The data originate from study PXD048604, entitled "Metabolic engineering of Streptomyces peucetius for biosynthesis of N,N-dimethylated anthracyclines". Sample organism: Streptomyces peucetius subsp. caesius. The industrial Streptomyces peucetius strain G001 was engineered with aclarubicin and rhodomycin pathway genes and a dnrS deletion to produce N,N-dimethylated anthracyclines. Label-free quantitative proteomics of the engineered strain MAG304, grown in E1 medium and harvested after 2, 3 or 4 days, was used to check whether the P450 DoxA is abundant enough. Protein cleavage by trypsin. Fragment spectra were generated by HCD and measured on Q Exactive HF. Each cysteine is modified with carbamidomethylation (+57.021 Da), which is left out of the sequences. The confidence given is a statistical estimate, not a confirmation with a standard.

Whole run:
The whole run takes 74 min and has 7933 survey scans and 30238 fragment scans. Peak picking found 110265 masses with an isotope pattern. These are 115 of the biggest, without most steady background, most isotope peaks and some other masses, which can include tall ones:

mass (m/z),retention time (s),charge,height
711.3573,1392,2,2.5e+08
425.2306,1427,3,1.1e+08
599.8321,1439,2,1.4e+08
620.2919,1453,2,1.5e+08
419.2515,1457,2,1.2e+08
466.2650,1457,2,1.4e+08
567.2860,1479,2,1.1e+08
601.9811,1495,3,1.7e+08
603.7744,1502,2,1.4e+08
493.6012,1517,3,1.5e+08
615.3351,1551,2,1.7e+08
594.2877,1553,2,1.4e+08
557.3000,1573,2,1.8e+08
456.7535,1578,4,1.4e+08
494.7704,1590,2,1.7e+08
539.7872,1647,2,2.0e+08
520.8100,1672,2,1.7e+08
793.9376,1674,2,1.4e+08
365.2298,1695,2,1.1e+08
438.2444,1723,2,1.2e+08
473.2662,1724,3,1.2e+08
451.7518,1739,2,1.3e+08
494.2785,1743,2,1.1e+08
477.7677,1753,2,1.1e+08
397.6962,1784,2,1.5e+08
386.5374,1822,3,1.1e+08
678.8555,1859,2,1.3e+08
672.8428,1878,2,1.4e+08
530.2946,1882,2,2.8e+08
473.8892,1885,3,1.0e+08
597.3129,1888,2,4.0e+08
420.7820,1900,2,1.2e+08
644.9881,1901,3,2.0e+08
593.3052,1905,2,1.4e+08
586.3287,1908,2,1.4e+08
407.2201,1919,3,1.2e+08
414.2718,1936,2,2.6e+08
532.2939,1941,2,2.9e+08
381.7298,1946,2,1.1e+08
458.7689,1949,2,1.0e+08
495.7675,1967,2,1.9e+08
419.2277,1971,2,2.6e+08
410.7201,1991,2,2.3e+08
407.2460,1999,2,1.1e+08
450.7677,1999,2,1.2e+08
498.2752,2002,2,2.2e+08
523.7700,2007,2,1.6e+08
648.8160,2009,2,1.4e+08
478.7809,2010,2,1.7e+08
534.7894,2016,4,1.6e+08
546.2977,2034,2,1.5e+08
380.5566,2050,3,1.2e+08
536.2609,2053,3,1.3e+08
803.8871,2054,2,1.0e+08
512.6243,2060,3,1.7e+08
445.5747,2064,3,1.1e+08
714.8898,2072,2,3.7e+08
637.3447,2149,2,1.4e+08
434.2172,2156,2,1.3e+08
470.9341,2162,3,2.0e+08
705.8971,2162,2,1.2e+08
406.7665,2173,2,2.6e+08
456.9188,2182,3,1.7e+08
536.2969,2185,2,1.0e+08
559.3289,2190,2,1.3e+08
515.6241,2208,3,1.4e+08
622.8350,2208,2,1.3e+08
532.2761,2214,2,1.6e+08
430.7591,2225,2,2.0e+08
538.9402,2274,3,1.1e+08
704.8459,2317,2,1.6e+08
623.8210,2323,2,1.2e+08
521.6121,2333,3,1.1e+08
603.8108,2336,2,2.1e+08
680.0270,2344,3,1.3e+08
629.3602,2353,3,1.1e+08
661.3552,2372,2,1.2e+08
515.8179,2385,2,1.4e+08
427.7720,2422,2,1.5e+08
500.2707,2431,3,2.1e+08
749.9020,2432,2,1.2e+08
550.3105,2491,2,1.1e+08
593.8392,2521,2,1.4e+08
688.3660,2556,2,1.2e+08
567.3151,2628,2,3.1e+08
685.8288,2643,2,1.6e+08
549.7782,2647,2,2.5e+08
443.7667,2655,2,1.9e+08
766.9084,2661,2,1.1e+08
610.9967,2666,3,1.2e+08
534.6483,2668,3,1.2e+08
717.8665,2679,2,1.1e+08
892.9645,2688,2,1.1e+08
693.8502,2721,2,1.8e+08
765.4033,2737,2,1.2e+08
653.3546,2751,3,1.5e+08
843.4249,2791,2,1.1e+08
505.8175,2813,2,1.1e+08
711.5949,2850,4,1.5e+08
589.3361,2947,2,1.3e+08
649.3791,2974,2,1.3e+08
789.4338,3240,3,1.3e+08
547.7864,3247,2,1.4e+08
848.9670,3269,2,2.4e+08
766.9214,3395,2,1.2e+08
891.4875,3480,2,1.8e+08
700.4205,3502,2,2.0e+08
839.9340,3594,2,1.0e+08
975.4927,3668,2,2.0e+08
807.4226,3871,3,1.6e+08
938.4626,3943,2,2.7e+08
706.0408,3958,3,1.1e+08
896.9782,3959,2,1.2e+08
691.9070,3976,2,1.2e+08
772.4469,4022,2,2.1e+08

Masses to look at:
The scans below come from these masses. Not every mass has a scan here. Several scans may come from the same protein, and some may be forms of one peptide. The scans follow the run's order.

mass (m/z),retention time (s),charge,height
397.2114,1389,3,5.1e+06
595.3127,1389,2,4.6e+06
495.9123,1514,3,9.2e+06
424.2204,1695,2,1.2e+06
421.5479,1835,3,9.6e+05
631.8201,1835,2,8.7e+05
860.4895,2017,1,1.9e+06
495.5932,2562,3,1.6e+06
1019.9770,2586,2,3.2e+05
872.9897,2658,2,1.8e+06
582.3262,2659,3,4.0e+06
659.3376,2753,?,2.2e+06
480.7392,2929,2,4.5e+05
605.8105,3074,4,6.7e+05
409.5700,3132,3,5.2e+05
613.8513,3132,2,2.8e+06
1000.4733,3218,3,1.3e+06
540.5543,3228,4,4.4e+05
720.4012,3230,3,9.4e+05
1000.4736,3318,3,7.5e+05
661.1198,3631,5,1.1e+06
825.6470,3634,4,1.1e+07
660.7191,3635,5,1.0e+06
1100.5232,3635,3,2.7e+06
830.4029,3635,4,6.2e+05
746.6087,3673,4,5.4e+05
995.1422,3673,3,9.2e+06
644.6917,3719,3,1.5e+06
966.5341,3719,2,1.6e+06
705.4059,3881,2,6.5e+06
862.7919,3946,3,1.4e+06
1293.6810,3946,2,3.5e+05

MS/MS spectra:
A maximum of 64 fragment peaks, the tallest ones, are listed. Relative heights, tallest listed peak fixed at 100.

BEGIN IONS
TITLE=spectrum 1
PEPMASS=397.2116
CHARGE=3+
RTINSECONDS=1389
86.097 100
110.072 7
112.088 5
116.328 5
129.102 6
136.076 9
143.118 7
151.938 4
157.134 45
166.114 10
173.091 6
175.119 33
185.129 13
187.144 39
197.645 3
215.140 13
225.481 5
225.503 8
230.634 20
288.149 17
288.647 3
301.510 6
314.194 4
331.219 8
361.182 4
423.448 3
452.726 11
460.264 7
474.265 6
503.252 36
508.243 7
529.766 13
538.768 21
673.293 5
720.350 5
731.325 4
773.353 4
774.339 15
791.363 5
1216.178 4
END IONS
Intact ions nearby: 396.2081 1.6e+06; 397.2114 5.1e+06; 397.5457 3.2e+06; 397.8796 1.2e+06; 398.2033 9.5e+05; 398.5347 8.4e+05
Assignment: LATLTDDERR
Chance of being right: 0.99
Annotated peaks: 175.119 [y1], 331.219 [y2], 166.114 [y2^2], 460.264 [y3], 230.634 [y3^2], 288.149 [y4^2], 791.363 [y6], 452.726 [y7^2], 503.252 [y8^2], 538.768 [y9^2], 185.129 [b2], 314.194 [y2-NH3], 673.293 [y5-NH3], 773.353 [y6-H2O], 774.339 [y6-NH3], 529.766 [y9-H2O^2], 157.134 [a2], 173.091 [int. AT], 187.144 [int. TL-CO], 215.140 [int. TL], 86.097 [imm L/I], 112.088 [imm R-NH3]

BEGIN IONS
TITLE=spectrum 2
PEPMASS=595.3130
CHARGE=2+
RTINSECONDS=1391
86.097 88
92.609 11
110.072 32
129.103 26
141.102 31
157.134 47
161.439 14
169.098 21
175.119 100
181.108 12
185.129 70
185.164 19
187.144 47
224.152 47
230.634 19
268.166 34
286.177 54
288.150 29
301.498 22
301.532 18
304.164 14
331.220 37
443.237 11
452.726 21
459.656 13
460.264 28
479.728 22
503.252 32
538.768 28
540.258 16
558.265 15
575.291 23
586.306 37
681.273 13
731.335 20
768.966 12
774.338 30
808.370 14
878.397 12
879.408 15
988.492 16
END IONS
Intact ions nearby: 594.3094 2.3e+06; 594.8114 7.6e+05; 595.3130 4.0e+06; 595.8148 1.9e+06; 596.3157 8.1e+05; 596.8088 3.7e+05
The same neutral mass as scan 1, at another charge and at about the same time. The peaks in common include that scan's b2, y1, y2, y3, y7^2, y8^2 and y9^2.
Assignment: LATLTDDERR
Chance of being right: 0.99
Annotated peaks: 175.119 [y1], 331.220 [y2], 460.264 [y3], 575.291 [y4], 452.726 [y7^2], 503.252 [y8^2], 538.768 [y9^2], 185.129 [b2], 286.177 [b3], 443.237 [y3-NH3], 558.265 [y4-NH3], 774.338 [y6-NH3], 268.166 [b3-H2O], 157.134 [a2], 586.306 [precursor-H2O^2], 86.097 [imm L/I]

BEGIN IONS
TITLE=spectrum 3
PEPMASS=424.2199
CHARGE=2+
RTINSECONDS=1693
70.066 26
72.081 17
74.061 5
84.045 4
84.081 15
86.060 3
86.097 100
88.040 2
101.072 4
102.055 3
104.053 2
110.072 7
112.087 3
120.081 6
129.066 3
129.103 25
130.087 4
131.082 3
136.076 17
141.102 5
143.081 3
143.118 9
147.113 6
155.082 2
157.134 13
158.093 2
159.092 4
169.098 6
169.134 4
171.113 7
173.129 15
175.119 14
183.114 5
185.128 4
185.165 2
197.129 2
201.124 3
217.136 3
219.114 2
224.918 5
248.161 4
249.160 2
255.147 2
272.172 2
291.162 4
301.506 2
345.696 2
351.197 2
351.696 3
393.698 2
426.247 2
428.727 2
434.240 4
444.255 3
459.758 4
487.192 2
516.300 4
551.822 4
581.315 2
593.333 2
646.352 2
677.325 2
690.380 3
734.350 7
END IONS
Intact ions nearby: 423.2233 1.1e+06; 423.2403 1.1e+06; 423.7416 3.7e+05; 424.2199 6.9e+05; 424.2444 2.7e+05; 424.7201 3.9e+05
Assignment: LGGADWTK
Chance of being right: 0.98
From: Transcription-repair-coupling factor (mfd, A0ABY6I6C4)
Annotated peaks: 147.113 [y1], 248.161 [y2], 434.240 [y3], 677.325 [y6], 734.350 [y7], 171.113 [b2], 129.103 [y1-H2O], 130.087 [y1-NH3], 143.118 [a2], 74.061 [imm T], 84.081 [imm K-NH3], 86.097 [imm L/I], 88.040 [imm D], 159.092 [imm W]

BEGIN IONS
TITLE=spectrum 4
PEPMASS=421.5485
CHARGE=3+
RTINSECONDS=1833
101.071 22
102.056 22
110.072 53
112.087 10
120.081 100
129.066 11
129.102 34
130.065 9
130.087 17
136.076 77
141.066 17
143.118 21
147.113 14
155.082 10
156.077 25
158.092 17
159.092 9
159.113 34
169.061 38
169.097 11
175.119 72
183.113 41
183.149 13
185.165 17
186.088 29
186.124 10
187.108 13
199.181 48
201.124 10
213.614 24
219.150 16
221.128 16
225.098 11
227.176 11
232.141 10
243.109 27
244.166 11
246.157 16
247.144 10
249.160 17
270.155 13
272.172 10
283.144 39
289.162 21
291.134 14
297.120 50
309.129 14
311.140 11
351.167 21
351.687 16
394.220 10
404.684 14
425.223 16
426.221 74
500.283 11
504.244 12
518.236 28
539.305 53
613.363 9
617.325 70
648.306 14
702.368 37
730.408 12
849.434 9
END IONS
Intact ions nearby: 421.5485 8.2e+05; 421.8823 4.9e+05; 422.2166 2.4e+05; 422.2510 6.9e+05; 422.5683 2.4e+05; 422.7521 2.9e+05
Assignment: EGQVFYIHNR
Chance of being right: 0.99
From: Transcription-repair-coupling factor (mfd, A0ABY6I6C4)
Annotated peaks: 175.119 [y1], 289.162 [y2], 426.221 [y3], 213.614 [y3^2], 539.305 [y4], 270.155 [y4^2], 702.368 [y5], 351.687 [y5^2], 849.434 [y6], 425.223 [y6^2], 158.092 [y1-NH3], 169.061 [b2-H2O], 297.120 [b3-H2O], 102.056 [a1], 186.088 [int. GQ], 219.150 [int. VF-CO], 247.144 [int. VF], 283.144 [int. FY-CO], 311.140 [int. FY], 101.071 [imm Q], 110.072 [imm H], 112.087 [imm R-NH3], 120.081 [imm F], 136.076 [imm Y]

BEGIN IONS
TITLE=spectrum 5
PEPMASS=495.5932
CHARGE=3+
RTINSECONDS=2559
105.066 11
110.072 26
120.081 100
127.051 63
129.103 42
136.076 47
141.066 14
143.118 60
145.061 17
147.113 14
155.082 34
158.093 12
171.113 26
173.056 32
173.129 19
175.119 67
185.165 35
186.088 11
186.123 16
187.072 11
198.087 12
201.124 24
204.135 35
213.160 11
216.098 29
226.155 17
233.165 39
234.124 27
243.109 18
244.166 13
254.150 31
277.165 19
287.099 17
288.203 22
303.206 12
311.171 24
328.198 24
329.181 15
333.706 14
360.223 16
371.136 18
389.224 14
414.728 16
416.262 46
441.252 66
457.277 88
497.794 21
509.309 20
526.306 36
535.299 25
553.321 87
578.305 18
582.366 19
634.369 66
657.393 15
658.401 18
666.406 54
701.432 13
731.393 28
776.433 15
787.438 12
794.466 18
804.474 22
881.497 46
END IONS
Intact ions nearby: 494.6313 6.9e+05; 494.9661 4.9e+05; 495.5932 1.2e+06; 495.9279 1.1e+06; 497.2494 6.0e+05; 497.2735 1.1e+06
Assignment: GDNFGLSQLHQLR
Chance of being right: 0.99
From: Transcription-repair-coupling factor (mfd, A0ABY6I6C4)
Annotated peaks: 175.119 [y1], 288.203 [y2], 416.262 [y3], 553.321 [y4], 277.165 [y4^2], 666.406 [y5], 333.706 [y5^2], 794.466 [y6], 881.497 [y7], 441.252 [y7^2], 497.794 [y8^2], 526.306 [y9^2], 173.056 [b2], 287.099 [b3], 158.093 [y1-NH3], 389.224 [y6-NH3^2], 145.061 [a2], 311.171 [int. LSQ-H2O], 329.181 [int. LSQ], 110.072 [imm H], 120.081 [imm F]

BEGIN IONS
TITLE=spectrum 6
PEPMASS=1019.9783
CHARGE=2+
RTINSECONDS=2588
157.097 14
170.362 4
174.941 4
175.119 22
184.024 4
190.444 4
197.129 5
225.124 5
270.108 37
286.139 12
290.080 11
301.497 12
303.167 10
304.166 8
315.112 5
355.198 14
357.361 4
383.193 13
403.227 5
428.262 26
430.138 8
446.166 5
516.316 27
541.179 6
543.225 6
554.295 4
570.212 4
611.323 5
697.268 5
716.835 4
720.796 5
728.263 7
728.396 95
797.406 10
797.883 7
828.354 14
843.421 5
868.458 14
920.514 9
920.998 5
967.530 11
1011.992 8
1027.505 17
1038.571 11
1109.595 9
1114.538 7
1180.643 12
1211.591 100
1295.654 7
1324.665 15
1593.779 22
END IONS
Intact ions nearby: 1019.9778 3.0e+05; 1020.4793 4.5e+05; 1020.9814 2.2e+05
Assignment: GVECPGDLPSPSDPDLVER
Chance of being right: 0.99
From: Quinolinate synthase (nadA, A0ABY6I776)
Annotated peaks: 175.119 [y1], 304.166 [y2], 403.227 [y3], 516.316 [y4], 728.396 [y6], 843.421 [y7], 1027.505 [y9], 1114.538 [y10], 1211.591 [y11], 1324.665 [y12], 1593.779 [y15], 157.097 [b2], 286.139 [b3], 446.166 [b4], 543.225 [b5], 828.354 [b8], 697.268 [b7-H2O], 270.108 [int. PGD], 290.080 [int. EC], 315.112 [int. CPG], 383.193 [int. PGDL], 430.138 [int. CPGD]

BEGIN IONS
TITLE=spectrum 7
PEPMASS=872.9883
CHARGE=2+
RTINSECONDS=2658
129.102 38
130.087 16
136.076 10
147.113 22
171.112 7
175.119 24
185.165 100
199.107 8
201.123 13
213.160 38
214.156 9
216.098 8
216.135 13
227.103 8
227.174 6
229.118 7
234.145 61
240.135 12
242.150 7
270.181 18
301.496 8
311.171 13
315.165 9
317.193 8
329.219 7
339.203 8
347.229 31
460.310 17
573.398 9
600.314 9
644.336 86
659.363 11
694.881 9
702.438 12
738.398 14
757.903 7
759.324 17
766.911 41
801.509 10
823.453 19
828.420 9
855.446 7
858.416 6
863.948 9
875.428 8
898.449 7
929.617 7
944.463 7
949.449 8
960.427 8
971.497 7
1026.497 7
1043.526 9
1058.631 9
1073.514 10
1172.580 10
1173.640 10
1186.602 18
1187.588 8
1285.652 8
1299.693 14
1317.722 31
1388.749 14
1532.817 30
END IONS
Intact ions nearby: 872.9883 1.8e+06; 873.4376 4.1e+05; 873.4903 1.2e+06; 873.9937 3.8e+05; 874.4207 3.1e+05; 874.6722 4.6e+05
Assignment: VIGSAGSDEKVELLLSK
Chance of being right: 0.99
Annotated peaks: 147.113 [y1], 234.145 [y2], 347.229 [y3], 460.310 [y4], 573.398 [y5], 702.438 [y6], 801.509 [y7], 1058.631 [y9], 1317.722 [y12], 659.363 [y12^2], 1388.749 [y13], 694.881 [y13^2], 738.398 [y14^2], 1532.817 [y15], 766.911 [y15^2], 823.453 [y16^2], 213.160 [b2], 270.181 [b3], 944.463 [b10], 1043.526 [b11], 1172.580 [b12], 1285.652 [b13], 129.102 [y1-H2O], 130.087 [y1-NH3], 216.135 [y2-H2O], 329.219 [y3-H2O], 757.903 [y15-H2O^2], 339.203 [b4-H2O], 1026.497 [b11-NH3], 185.165 [a2], 171.112 [int. IG], 201.123 [int. LS], 216.098 [int. GSA], 227.174 [int. LL], 229.118 [int. VE]

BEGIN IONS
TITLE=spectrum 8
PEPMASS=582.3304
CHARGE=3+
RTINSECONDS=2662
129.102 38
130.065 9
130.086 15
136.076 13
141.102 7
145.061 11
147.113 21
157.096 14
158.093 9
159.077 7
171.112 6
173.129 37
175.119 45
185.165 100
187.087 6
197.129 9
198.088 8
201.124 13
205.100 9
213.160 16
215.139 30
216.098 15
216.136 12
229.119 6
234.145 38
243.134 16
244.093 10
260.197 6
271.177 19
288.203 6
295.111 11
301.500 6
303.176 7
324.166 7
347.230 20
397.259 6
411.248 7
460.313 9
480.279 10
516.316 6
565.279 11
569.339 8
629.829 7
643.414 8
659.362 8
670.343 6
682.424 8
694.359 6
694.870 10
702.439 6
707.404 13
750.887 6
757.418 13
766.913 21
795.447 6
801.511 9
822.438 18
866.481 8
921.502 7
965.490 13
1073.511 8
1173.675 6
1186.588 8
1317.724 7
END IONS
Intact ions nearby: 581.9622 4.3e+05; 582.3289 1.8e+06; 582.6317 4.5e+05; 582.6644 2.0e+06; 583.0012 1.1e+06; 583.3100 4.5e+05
Same neutral mass as scan 7, at another charge and at about the same time. Recurring here: that scan's y2, y3, y4, y6, y7, y12, y12^2 and y15^2.
Assignment: VIGSAGSDEKVELLLSK
Chance of being right: 0.99
Annotated peaks: 147.113 [y1], 234.145 [y2], 347.230 [y3], 460.313 [y4], 702.439 [y6], 801.511 [y7], 1173.675 [y10], 1317.724 [y12], 659.362 [y12^2], 766.913 [y15^2], 213.160 [b2], 129.102 [y1-H2O], 130.086 [y1-NH3], 216.136 [y2-H2O], 185.165 [a2], 198.088 [int. GSA-H2O], 216.098 [int. GSA]

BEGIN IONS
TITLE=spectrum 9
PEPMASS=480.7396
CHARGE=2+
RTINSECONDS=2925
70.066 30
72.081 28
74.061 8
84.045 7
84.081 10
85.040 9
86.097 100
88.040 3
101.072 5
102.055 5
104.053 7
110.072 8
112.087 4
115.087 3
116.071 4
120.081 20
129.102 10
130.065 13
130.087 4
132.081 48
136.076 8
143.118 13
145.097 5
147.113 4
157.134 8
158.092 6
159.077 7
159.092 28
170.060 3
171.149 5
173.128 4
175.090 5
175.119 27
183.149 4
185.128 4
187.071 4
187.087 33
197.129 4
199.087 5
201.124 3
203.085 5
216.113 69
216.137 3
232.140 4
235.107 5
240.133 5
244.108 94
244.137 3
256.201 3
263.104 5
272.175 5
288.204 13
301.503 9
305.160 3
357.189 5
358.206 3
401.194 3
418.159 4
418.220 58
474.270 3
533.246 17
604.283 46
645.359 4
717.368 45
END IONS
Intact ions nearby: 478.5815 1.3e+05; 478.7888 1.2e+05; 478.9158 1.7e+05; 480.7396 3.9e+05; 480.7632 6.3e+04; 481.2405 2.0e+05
Assignment: GWLADGWR
Chance of being right: 0.98
From: Transcription-repair-coupling factor (mfd, A0ABY6I6C4)
Annotated peaks: 175.119 [y1], 418.220 [y3], 533.246 [y4], 604.283 [y5], 717.368 [y6], 244.108 [b2], 357.189 [b3], 158.092 [y1-NH3], 401.194 [y3-NH3], 216.113 [a2], 157.134 [int. LA-CO], 159.077 [int. AD-CO], 185.128 [int. LA], 187.071 [int. AD], 86.097 [imm L/I], 88.040 [imm D], 112.087 [imm R-NH3], 159.092 [imm W]

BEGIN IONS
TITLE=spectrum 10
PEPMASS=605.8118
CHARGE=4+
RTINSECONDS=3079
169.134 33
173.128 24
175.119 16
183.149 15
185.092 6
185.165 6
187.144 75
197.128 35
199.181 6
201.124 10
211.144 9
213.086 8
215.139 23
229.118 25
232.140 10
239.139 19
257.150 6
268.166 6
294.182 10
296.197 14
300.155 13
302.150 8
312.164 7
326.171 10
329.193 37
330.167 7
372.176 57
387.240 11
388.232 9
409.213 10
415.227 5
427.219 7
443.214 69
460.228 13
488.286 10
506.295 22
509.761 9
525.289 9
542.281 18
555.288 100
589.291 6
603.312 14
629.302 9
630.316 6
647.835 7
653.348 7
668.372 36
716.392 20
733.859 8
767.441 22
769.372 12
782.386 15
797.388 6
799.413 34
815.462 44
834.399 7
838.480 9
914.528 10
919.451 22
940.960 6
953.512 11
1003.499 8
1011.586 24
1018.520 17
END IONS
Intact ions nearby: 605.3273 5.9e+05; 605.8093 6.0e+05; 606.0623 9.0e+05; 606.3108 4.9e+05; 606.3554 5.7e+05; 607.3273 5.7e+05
Assignment: TIDPLTLEAGDYIVHEQHGVGR
Chance of being right: 0.99
From: Transcription-repair-coupling factor (mfd, A0ABY6I6C4)
Annotated peaks: 175.119 [y1], 232.140 [y2], 388.232 [y4], 525.289 [y5], 653.348 [y6], 782.386 [y7], 919.451 [y8], 460.228 [y8^2], 1018.520 [y9], 509.761 [y9^2], 647.835 [y11^2], 733.859 [y13^2], 769.372 [y14^2], 940.960 [y17^2], 215.139 [b2], 330.167 [b3], 427.219 [b4], 197.128 [b2-H2O], 409.213 [b4-H2O], 187.144 [a2], 326.171 [int. IDP]

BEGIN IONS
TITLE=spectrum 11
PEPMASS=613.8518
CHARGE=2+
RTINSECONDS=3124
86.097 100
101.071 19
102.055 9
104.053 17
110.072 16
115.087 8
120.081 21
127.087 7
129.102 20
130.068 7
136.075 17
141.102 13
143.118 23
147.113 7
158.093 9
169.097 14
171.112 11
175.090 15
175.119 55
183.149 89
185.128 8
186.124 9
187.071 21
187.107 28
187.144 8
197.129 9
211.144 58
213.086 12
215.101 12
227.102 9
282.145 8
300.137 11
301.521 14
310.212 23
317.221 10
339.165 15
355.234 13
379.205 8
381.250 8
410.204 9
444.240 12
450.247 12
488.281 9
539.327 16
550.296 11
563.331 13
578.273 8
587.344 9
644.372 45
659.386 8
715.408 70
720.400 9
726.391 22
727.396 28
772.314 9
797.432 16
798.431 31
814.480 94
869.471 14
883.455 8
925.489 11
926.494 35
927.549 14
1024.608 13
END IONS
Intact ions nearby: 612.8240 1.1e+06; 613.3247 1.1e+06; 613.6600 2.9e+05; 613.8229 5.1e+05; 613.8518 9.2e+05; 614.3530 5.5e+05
Assignment: MAPIVAGVLAER
Chance of being right: 0.99
From: Anthranilate phosphoribosyltransferase (trpD, A0ABY6I760)
Annotated peaks: 175.119 [y1], 488.281 [y4], 587.344 [y5], 644.372 [y6], 715.408 [y7], 814.480 [y8], 927.549 [y9], 1024.608 [y10], 300.137 [b3], 158.093 [y1-NH3], 539.327 [y11-H2O^2], 175.090 [a2], 310.212 [int. PIV], 381.250 [int. APIV], 86.097 [imm L/I], 102.055 [imm E], 104.053 [imm M]

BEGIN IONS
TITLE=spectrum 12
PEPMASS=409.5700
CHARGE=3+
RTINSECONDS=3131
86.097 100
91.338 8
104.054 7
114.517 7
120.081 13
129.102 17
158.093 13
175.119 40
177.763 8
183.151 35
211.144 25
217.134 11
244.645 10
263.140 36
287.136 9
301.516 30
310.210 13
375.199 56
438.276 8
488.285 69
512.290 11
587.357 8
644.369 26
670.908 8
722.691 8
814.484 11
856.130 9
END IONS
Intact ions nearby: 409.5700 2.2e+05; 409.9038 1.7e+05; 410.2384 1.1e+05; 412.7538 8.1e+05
Same neutral mass as scan 11, in a different charge state and at about the same time. Shared peaks include that scan's y1, y4, y5, y6 and y8.
Assignment: MAPIVAGVLAER
Chance of being right: 0.99
From: Anthranilate phosphoribosyltransferase (trpD, A0ABY6I760)
Annotated peaks: 175.119 [y1], 375.199 [y3], 488.285 [y4], 244.645 [y4^2], 587.357 [y5], 644.369 [y6], 814.484 [y8], 512.290 [b5], 158.093 [y1-NH3], 287.136 [y2-NH3], 183.151 [int. PI-CO], 211.144 [int. PI], 86.097 [imm L/I], 104.054 [imm M]

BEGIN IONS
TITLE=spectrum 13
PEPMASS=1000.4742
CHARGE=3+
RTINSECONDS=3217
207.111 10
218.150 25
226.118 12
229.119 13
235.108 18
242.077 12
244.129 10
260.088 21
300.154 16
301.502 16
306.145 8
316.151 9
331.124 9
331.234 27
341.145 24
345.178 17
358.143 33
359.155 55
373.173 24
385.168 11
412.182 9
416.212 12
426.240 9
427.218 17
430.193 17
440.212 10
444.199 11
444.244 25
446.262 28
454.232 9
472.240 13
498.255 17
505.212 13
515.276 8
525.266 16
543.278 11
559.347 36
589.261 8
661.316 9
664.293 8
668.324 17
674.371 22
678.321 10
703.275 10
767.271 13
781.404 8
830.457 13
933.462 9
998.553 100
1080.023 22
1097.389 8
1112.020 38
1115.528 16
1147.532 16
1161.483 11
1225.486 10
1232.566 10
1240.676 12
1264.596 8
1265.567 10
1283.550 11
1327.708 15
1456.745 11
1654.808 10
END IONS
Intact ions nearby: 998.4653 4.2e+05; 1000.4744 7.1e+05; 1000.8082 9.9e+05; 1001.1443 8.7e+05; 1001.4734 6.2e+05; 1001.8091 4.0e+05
Assignment: VGSDIAYAPMEFM[+15.9949]DESNKPAGVDIDIAK
Chance of being right: 0.80
Could also be: VGSDIAYAPM[+15.9949]EFMDESNKPAGVDIDIAK (0.20)
Annotated peaks, assuming the first: 218.150 [y2], 331.234 [y3], 446.262 [y4], 559.347 [y5], 674.371 [y6], 830.457 [y8], 998.553 [y10], 1240.676 [y12], 1327.708 [y13], 1456.745 [y14], 933.462 [y17^2], 1112.020 [y20^2], 1147.532 [y21^2], 1264.596 [y23^2], 244.129 [b3], 359.155 [b4], 472.240 [b5], 543.278 [b6], 1080.023 [y20-CH4SO^2], 226.118 [b3-H2O], 341.145 [b4-H2O], 454.232 [b5-H2O], 525.266 [b6-H2O], 444.244 [a5], 207.111 [int. AY-CO], 229.119 [int. DI], 235.108 [int. AY], 242.077 [int. GSD-H2O], 260.088 [int. GSD], 300.154 [int. DIA], 306.145 [int. AYA], 316.151 [int. SDI], 331.124 [int. ESN], 358.143 [int. PME], 373.173 [int. GSDI], 440.212 [int. PAGVD], 505.212 [int. PMEF], 767.271 [int. PMEFM[+15.9949]D]

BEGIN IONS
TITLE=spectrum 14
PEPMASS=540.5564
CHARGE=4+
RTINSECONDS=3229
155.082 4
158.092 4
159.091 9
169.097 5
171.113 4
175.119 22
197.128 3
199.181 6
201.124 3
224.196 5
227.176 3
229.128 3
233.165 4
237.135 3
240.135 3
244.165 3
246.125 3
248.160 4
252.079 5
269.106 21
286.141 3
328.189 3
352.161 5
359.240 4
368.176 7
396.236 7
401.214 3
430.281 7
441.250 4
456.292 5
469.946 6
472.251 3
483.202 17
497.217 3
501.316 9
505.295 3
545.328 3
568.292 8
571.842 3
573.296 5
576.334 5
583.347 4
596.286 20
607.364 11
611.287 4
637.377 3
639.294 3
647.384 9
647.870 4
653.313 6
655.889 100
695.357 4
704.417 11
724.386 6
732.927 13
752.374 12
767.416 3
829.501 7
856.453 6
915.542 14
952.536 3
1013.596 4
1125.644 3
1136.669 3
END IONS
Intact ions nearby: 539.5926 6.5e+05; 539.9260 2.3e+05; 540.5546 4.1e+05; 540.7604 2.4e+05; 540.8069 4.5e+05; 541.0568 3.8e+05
Assignment: MHVDLVGPPAARPFAVAALAR
Chance of being right: 0.99
From: Transcription-repair-coupling factor (mfd, A0ABY6I6C4)
Annotated peaks: 175.119 [y1], 359.240 [y3], 430.281 [y4], 501.316 [y5], 915.542 [y9], 571.842 [y11^2], 607.364 [y12^2], 655.889 [y13^2], 704.417 [y14^2], 469.946 [y14^3], 732.927 [y15^2], 269.106 [b2], 368.176 [b3], 483.202 [b4], 596.286 [b5], 695.357 [b6], 752.374 [b7], 158.092 [y1-NH3], 229.128 [y2-NH3], 1125.644 [y11-NH3], 856.453 [b17-H2O^2], 568.292 [a5], 724.386 [a7], 155.082 [int. GP], 169.097 [int. PA], 171.113 [int. AV], 237.135 [int. HV], 240.135 [int. PAA], 328.189 [int. VDL], 352.161 [int. HVD], 396.236 [int. PAAR]

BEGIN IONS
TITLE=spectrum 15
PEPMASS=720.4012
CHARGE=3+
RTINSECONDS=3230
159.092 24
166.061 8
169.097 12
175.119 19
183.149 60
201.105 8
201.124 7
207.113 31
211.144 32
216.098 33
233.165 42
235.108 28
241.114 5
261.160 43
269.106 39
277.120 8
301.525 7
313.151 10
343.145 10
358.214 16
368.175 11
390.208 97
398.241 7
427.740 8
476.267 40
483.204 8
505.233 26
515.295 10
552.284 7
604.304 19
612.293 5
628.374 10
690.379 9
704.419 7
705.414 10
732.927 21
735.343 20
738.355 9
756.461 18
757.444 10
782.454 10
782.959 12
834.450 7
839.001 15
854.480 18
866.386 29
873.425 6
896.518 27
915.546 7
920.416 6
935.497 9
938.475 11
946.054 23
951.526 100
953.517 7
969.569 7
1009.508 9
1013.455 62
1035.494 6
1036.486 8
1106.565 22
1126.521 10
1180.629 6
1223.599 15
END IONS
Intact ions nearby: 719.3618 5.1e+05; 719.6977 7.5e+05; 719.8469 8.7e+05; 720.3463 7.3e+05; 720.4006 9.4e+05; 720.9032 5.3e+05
Same neutral mass as scan 14, in a different charge state and at about the same time. Recurring here: scan 14's b2, b3, b4, y1, y9, y14^2 and y15^2.
Assignment: MHVDLVGPPAARPFAVAALAR
Chance of being right: 0.90
From: Transcription-repair-coupling factor (mfd, A0ABY6I6C4)
Annotated peaks: 175.119 [y1], 915.546 [y9], 704.419 [y14^2], 732.927 [y15^2], 782.454 [y16^2], 839.001 [y17^2], 896.518 [y18^2], 946.054 [y19^2], 269.106 [b2], 368.175 [b3], 483.204 [b4], 241.114 [a2], 782.959 [y16^2 iso1]

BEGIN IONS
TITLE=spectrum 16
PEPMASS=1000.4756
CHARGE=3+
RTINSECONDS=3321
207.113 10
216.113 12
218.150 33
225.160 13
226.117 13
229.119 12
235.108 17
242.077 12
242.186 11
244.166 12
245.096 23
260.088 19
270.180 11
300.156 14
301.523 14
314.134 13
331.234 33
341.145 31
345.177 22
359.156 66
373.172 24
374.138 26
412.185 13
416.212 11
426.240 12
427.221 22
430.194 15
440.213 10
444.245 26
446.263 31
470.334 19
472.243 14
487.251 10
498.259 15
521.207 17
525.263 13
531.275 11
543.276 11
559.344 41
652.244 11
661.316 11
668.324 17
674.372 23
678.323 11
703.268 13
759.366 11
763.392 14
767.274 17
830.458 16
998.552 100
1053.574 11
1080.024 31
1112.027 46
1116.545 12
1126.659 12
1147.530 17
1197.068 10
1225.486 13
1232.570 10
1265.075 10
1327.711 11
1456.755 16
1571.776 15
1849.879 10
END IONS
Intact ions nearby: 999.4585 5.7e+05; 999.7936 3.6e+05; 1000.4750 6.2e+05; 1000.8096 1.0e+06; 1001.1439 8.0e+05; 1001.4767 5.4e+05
Assignment: VGSDIAYAPM[+15.9949]EFMDESNKPAGVDIDIAK
Chance of being right: 0.75
Could also be: VGSDIAYAPMEFM[+15.9949]DESNKPAGVDIDIAK (0.20)
Annotated peaks, assuming the first: 218.150 [y2], 331.234 [y3], 446.263 [y4], 559.344 [y5], 674.372 [y6], 830.458 [y8], 998.552 [y10], 1126.659 [y11], 1327.711 [y13], 1456.755 [y14], 1571.776 [y15], 1849.879 [y17], 1112.027 [y20^2], 1147.530 [y21^2], 359.156 [b4], 472.243 [b5], 543.276 [b6], 1080.024 [y20-CH4SO^2], 226.117 [b3-H2O], 341.145 [b4-H2O], 525.263 [b6-H2O], 759.366 [b8-H2O], 444.245 [a5], 207.113 [int. AY-CO], 229.119 [int. DI], 235.108 [int. AY], 242.077 [int. GSD-H2O], 245.096 [int. PM[+15.9949]], 260.088 [int. GSD], 300.156 [int. DIA], 373.172 [int. GSDI], 374.138 [int. PM[+15.9949]E], 440.213 [int. PAGVD], 521.207 [int. PM[+15.9949]EF], 652.244 [int. PM[+15.9949]EFM], 767.274 [int. PM[+15.9949]EFMD]

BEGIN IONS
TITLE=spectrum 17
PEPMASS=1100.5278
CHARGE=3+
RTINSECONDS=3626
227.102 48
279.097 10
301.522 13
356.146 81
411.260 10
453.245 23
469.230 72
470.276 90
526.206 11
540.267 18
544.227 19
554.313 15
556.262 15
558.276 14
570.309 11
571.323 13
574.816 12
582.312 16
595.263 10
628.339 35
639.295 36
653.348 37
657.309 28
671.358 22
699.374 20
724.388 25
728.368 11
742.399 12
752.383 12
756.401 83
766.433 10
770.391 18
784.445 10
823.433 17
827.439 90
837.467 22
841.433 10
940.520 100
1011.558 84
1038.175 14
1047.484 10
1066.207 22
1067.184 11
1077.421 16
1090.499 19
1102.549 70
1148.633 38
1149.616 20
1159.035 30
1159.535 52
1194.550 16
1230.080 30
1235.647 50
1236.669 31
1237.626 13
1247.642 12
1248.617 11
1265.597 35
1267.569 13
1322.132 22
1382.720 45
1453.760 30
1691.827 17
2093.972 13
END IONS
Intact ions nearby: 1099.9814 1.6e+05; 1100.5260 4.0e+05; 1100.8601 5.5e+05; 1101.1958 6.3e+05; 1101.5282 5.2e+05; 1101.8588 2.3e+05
Assignment: TSPEELIAAAHSSCFNMAFSHALAGAGTPPTR
Chance of being right: 0.99
Annotated peaks: 470.276 [y4], 571.323 [y5], 628.339 [y6], 699.374 [y7], 756.401 [y8], 827.439 [y9], 940.520 [y10], 1011.558 [y11], 1148.633 [y12], 574.816 [y12^2], 1235.647 [y13], 1382.720 [y14], 1453.760 [y15], 1090.499 [y21^2], 1159.035 [y22^2], 1194.550 [y23^2], 1230.080 [y24^2], 1265.597 [y25^2], 1322.132 [y26^2], 544.227 [b5], 657.309 [b6], 770.391 [b7], 841.433 [b8], 453.245 [y4-NH3], 526.206 [b5-H2O], 639.295 [b6-H2O], 752.383 [b7-H2O], 823.433 [b8-H2O], 1102.549 [b11-H2O], 742.399 [a7], 227.102 [int. PE], 356.146 [int. PEE], 469.230 [int. PEEL], 582.312 [int. PEELI], 653.348 [int. PEELIA], 1159.535 [y22^2 iso1]

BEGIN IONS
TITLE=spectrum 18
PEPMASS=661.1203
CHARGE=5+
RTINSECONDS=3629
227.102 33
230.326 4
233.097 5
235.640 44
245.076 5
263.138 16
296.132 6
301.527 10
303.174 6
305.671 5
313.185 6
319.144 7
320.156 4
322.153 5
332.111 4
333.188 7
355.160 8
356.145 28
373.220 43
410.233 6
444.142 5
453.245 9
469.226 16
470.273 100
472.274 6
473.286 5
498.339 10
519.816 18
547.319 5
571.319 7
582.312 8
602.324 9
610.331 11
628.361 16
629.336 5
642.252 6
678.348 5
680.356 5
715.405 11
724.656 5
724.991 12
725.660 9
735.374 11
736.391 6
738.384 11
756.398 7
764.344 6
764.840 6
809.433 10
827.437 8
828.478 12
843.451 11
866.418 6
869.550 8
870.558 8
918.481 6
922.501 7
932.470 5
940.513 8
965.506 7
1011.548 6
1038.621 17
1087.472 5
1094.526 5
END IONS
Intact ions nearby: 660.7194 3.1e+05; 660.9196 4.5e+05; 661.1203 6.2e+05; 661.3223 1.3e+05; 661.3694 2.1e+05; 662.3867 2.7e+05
Assignment: TSPEELIAAAHSSCFNMAFSHALAGAGTPPTR via the M+2 peak
Chance of being right: 0.60
Annotated peaks: 373.220 [y3], 470.273 [y4], 235.640 [y4^2], 571.319 [y5], 756.398 [y8], 827.437 [y9], 940.513 [y10], 1011.548 [y11], 453.245 [y4-NH3], 610.331 [y6-H2O], 305.671 [y6-H2O^2], 738.384 [y8-H2O], 809.433 [y9-H2O], 922.501 [y10-H2O], 313.185 [int. ALAG], 356.145 [int. PEE], 469.226 [int. PEEL], 582.312 [int. PEELI]

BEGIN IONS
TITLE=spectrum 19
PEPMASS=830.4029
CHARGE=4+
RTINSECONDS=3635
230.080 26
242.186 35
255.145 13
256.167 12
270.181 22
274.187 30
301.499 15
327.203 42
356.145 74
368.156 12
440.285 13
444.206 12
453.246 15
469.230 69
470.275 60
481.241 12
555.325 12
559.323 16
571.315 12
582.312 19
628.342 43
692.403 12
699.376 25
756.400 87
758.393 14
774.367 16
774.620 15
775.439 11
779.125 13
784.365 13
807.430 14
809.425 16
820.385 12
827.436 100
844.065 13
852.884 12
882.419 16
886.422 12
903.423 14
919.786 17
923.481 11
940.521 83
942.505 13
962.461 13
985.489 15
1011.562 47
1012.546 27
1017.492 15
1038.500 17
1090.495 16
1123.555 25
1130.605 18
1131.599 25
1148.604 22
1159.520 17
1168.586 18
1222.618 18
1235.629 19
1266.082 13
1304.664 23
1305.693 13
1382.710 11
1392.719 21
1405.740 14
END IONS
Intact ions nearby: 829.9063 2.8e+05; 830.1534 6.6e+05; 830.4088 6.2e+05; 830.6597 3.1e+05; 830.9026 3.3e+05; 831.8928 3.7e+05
Assignment: TSPEELIAAAHSSCFNM[+15.9949]AFSHALAGAGTPPTR via the M+3 peak
Chance of being right: 0.85
Annotated peaks: 470.275 [y4], 571.315 [y5], 628.342 [y6], 699.376 [y7], 756.400 [y8], 827.436 [y9], 940.521 [y10], 1011.562 [y11], 1148.604 [y12], 1235.629 [y13], 1382.710 [y14], 453.246 [y4-NH3], 809.425 [y9-H2O], 923.481 [y10-NH3], 1130.605 [y12-H2O], 1131.599 [y12-NH3], 256.167 [int. IAA], 327.203 [int. IAAA], 356.145 [int. PEE], 469.230 [int. PEEL], 582.312 [int. PEELI]

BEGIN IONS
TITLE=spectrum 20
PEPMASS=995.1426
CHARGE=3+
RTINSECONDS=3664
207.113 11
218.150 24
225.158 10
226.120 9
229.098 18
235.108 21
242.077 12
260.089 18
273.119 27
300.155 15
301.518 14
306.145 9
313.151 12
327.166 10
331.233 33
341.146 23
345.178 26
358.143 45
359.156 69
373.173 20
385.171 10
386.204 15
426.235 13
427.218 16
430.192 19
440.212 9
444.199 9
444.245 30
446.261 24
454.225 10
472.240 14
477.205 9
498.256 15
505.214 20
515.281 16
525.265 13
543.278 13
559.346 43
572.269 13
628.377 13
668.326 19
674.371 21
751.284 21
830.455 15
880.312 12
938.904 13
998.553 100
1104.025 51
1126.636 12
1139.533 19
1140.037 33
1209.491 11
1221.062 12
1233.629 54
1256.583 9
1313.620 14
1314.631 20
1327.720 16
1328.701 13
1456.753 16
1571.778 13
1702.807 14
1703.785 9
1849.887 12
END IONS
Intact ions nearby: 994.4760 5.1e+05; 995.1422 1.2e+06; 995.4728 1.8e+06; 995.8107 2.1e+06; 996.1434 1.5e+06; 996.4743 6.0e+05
Assignment: VGSDIAYAPMEFMDESNKPAGVDIDIAK
Chance of being right: 0.99
Annotated peaks: 218.150 [y2], 331.233 [y3], 446.261 [y4], 559.346 [y5], 674.371 [y6], 830.455 [y8], 998.553 [y10], 1126.636 [y11], 1327.720 [y13], 1456.753 [y14], 1571.778 [y15], 1702.807 [y16], 1849.887 [y17], 1104.025 [y20^2], 1139.533 [y21^2], 1221.062 [y22^2], 1256.583 [y23^2], 359.156 [b4], 472.240 [b5], 543.278 [b6], 226.120 [b3-H2O], 341.146 [b4-H2O], 454.225 [b5-H2O], 525.265 [b6-H2O], 444.245 [a5], 515.281 [a6], 207.113 [int. AY-CO], 229.098 [int. PM], 235.108 [int. AY], 242.077 [int. GSD-H2O], 260.089 [int. GSD], 300.155 [int. DIA], 306.145 [int. AYA], 358.143 [int. PME], 373.173 [int. GSDI], 440.212 [int. PAGVD], 505.214 [int. PMEF], 1140.037 [y21^2 iso1]

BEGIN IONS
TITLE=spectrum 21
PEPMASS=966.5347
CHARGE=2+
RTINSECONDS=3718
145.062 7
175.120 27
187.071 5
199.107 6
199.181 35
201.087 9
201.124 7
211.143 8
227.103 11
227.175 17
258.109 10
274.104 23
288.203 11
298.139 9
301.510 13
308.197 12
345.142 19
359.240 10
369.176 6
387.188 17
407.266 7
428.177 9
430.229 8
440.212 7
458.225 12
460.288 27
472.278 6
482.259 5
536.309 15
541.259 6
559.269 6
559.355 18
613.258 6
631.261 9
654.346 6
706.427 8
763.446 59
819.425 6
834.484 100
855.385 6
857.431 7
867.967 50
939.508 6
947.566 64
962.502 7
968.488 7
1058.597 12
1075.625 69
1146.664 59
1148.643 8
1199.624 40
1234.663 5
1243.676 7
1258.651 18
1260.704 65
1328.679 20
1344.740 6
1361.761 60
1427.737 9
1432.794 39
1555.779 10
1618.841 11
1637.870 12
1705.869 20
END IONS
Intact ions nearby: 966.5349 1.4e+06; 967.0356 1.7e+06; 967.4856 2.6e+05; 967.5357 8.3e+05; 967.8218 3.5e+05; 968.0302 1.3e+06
Assignment: ILSGEATNAQIAGFVTALR
Chance of being right: 0.99
From: Anthranilate phosphoribosyltransferase (trpD, A0ABY6I760)
Annotated peaks: 175.120 [y1], 288.203 [y2], 359.240 [y3], 460.288 [y4], 559.355 [y5], 706.427 [y6], 763.446 [y7], 834.484 [y8], 947.566 [y9], 1075.625 [y10], 1146.664 [y11], 1260.704 [y12], 1361.761 [y13], 1432.794 [y14], 1618.841 [y16], 227.175 [b2], 857.431 [b9], 1058.597 [y10-NH3], 1243.676 [y12-NH3], 482.259 [b5-H2O], 654.346 [b7-H2O], 199.181 [a2], 145.062 [int. SG], 187.071 [int. GE], 201.087 [int. EA], 201.124 [int. LS], 258.109 [int. GEA], 274.104 [int. SGE], 345.142 [int. SGEA], 387.188 [int. LSGE]

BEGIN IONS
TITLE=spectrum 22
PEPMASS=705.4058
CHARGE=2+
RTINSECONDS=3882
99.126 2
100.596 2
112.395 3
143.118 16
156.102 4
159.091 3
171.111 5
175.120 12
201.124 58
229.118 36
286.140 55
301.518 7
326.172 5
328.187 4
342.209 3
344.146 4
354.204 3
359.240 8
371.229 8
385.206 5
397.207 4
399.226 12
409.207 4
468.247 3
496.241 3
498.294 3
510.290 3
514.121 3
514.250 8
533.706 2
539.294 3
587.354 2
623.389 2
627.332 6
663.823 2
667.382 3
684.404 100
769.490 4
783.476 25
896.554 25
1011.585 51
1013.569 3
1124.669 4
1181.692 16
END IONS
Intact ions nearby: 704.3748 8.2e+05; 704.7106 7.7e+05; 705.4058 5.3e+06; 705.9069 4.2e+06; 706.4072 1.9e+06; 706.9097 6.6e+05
Assignment: DIGIDLVPVEALR
Chance of being right: 0.99
From: Anthranilate phosphoribosyltransferase (trpD, A0ABY6I760)
Annotated peaks: 175.120 [y1], 359.240 [y3], 587.354 [y5], 684.404 [y6], 783.476 [y7], 896.554 [y8], 1011.585 [y9], 1124.669 [y10], 1181.692 [y11], 229.118 [b2], 286.140 [b3], 399.226 [b4], 514.250 [b5], 627.332 [b6], 342.209 [y3-NH3], 667.382 [y6-NH3], 496.241 [b5-H2O], 201.124 [a2], 371.229 [a4], 143.118 [int. IG-CO], 171.111 [int. IG], 326.172 [int. PVE], 328.187 [int. DLV], 397.207 [int. PVEA], 510.290 [int. PVEAL]

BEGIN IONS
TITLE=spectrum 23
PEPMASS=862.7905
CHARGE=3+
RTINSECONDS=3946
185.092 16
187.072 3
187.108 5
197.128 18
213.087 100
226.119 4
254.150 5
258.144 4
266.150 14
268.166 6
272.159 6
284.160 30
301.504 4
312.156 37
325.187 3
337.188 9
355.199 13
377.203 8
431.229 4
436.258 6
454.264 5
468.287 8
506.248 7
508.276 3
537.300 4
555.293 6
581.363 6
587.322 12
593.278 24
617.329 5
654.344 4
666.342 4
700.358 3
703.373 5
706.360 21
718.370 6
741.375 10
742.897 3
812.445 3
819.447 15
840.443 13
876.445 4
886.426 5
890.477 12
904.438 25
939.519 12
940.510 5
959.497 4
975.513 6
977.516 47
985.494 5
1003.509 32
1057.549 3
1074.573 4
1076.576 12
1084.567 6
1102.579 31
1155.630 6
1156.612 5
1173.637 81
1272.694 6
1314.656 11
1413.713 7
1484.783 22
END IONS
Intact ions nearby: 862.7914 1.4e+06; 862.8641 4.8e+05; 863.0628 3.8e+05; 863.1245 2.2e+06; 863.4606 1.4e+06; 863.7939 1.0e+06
Assignment: YPGLSVTGEVVPDVPVSALLSETEK
Chance of being right: 0.99
Annotated peaks: 377.203 [y3], 506.248 [y4], 593.278 [y5], 706.360 [y6], 819.447 [y7], 890.477 [y8], 977.516 [y9], 1076.576 [y10], 1173.637 [y11], 587.322 [y11^2], 1272.694 [y12], 1484.783 [y14], 742.897 [y14^2], 431.229 [b4], 617.329 [b6], 718.370 [b7], 904.438 [b9], 1003.509 [b10], 1102.579 [b11], 1314.656 [b13], 258.144 [y2-H2O], 959.497 [y9-H2O], 1155.630 [y11-H2O], 1156.612 [y11-NH3], 886.426 [b9-H2O], 985.494 [b10-H2O], 1084.567 [b11-H2O], 876.445 [a9], 975.513 [a10], 185.092 [int. PD-CO], 187.072 [int. GE], 187.108 [int. SV], 197.128 [int. VP], 213.087 [int. PD], 254.150 [int. SAL-H2O], 266.150 [int. PVS-H2O], 268.166 [int. PGL], 272.159 [int. SAL], 284.160 [int. PVS], 312.156 [int. VPD], 355.199 [int. PGLS], 454.264 [int. PGLSV], 508.276 [int. PDVPV], 581.363 [int. PVSALL]

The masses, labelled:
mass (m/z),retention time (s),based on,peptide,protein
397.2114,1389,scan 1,LATLTDDERR,-
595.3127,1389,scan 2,LATLTDDERR,-
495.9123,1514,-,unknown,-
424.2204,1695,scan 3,LGGADWTK,mfd
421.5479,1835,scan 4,EGQVFYIHNR,mfd
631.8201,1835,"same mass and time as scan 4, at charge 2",EGQVFYIHNR,mfd
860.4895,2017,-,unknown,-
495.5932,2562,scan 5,GDNFGLSQLHQLR,mfd
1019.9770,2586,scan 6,GVECPGDLPSPSDPDLVER,nadA
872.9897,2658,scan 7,VIGSAGSDEKVELLLSK,-
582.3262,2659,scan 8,VIGSAGSDEKVELLLSK,-
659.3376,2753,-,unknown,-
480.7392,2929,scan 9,GWLADGWR,mfd
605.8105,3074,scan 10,TIDPLTLEAGDYIVHEQHGVGR,mfd
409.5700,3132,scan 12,MAPIVAGVLAER,trpD
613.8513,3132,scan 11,MAPIVAGVLAER,trpD
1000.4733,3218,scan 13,VGSDIAYAPMEFM[+15.9949]DESNKPAGVDIDIAK (site uncertain),-
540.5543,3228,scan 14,MHVDLVGPPAARPFAVAALAR,mfd
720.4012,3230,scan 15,MHVDLVGPPAARPFAVAALAR,mfd
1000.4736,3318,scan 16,VGSDIAYAPM[+15.9949]EFMDESNKPAGVDIDIAK (site uncertain),-
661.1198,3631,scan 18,TSPEELIAAAHSSCFNMAFSHALAGAGTPPTR via the M+2 peak (uncertain),-
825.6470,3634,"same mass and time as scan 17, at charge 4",TSPEELIAAAHSSCFNMAFSHALAGAGTPPTR,-
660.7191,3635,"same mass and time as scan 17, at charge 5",TSPEELIAAAHSSCFNMAFSHALAGAGTPPTR,-
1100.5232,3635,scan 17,TSPEELIAAAHSSCFNMAFSHALAGAGTPPTR,-
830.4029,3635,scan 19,TSPEELIAAAHSSCFNM[+15.9949]AFSHALAGAGTPPTR via the M+3 peak,-
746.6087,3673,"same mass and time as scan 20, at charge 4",VGSDIAYAPMEFMDESNKPAGVDIDIAK,-
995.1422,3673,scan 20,VGSDIAYAPMEFMDESNKPAGVDIDIAK,-
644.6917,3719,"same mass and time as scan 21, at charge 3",ILSGEATNAQIAGFVTALR,trpD
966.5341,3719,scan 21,ILSGEATNAQIAGFVTALR,trpD
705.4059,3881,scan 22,DIGIDLVPVEALR,trpD
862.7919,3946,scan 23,YPGLSVTGEVVPDVPVSALLSETEK,-
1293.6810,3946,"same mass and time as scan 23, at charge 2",YPGLSVTGEVVPDVPVSALLSETEK,-

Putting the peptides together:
- Scans 3, 4, 5, 9, 10, 14 and 15: 6 peptides of Transcription-repair-coupling factor (mfd, A0ABY6I6C4). These scans cover residues 29-49, 402-409, 494-515, 572-579, 836-845 and 915-927 of its 1177 residues.
- Scans 11, 12, 21 and 22: 3 peptides of Anthranilate phosphoribosyltransferase (trpD, A0ABY6I760). These scans cover residues 42-60, 213-224 and 265-277 of its 354 residues.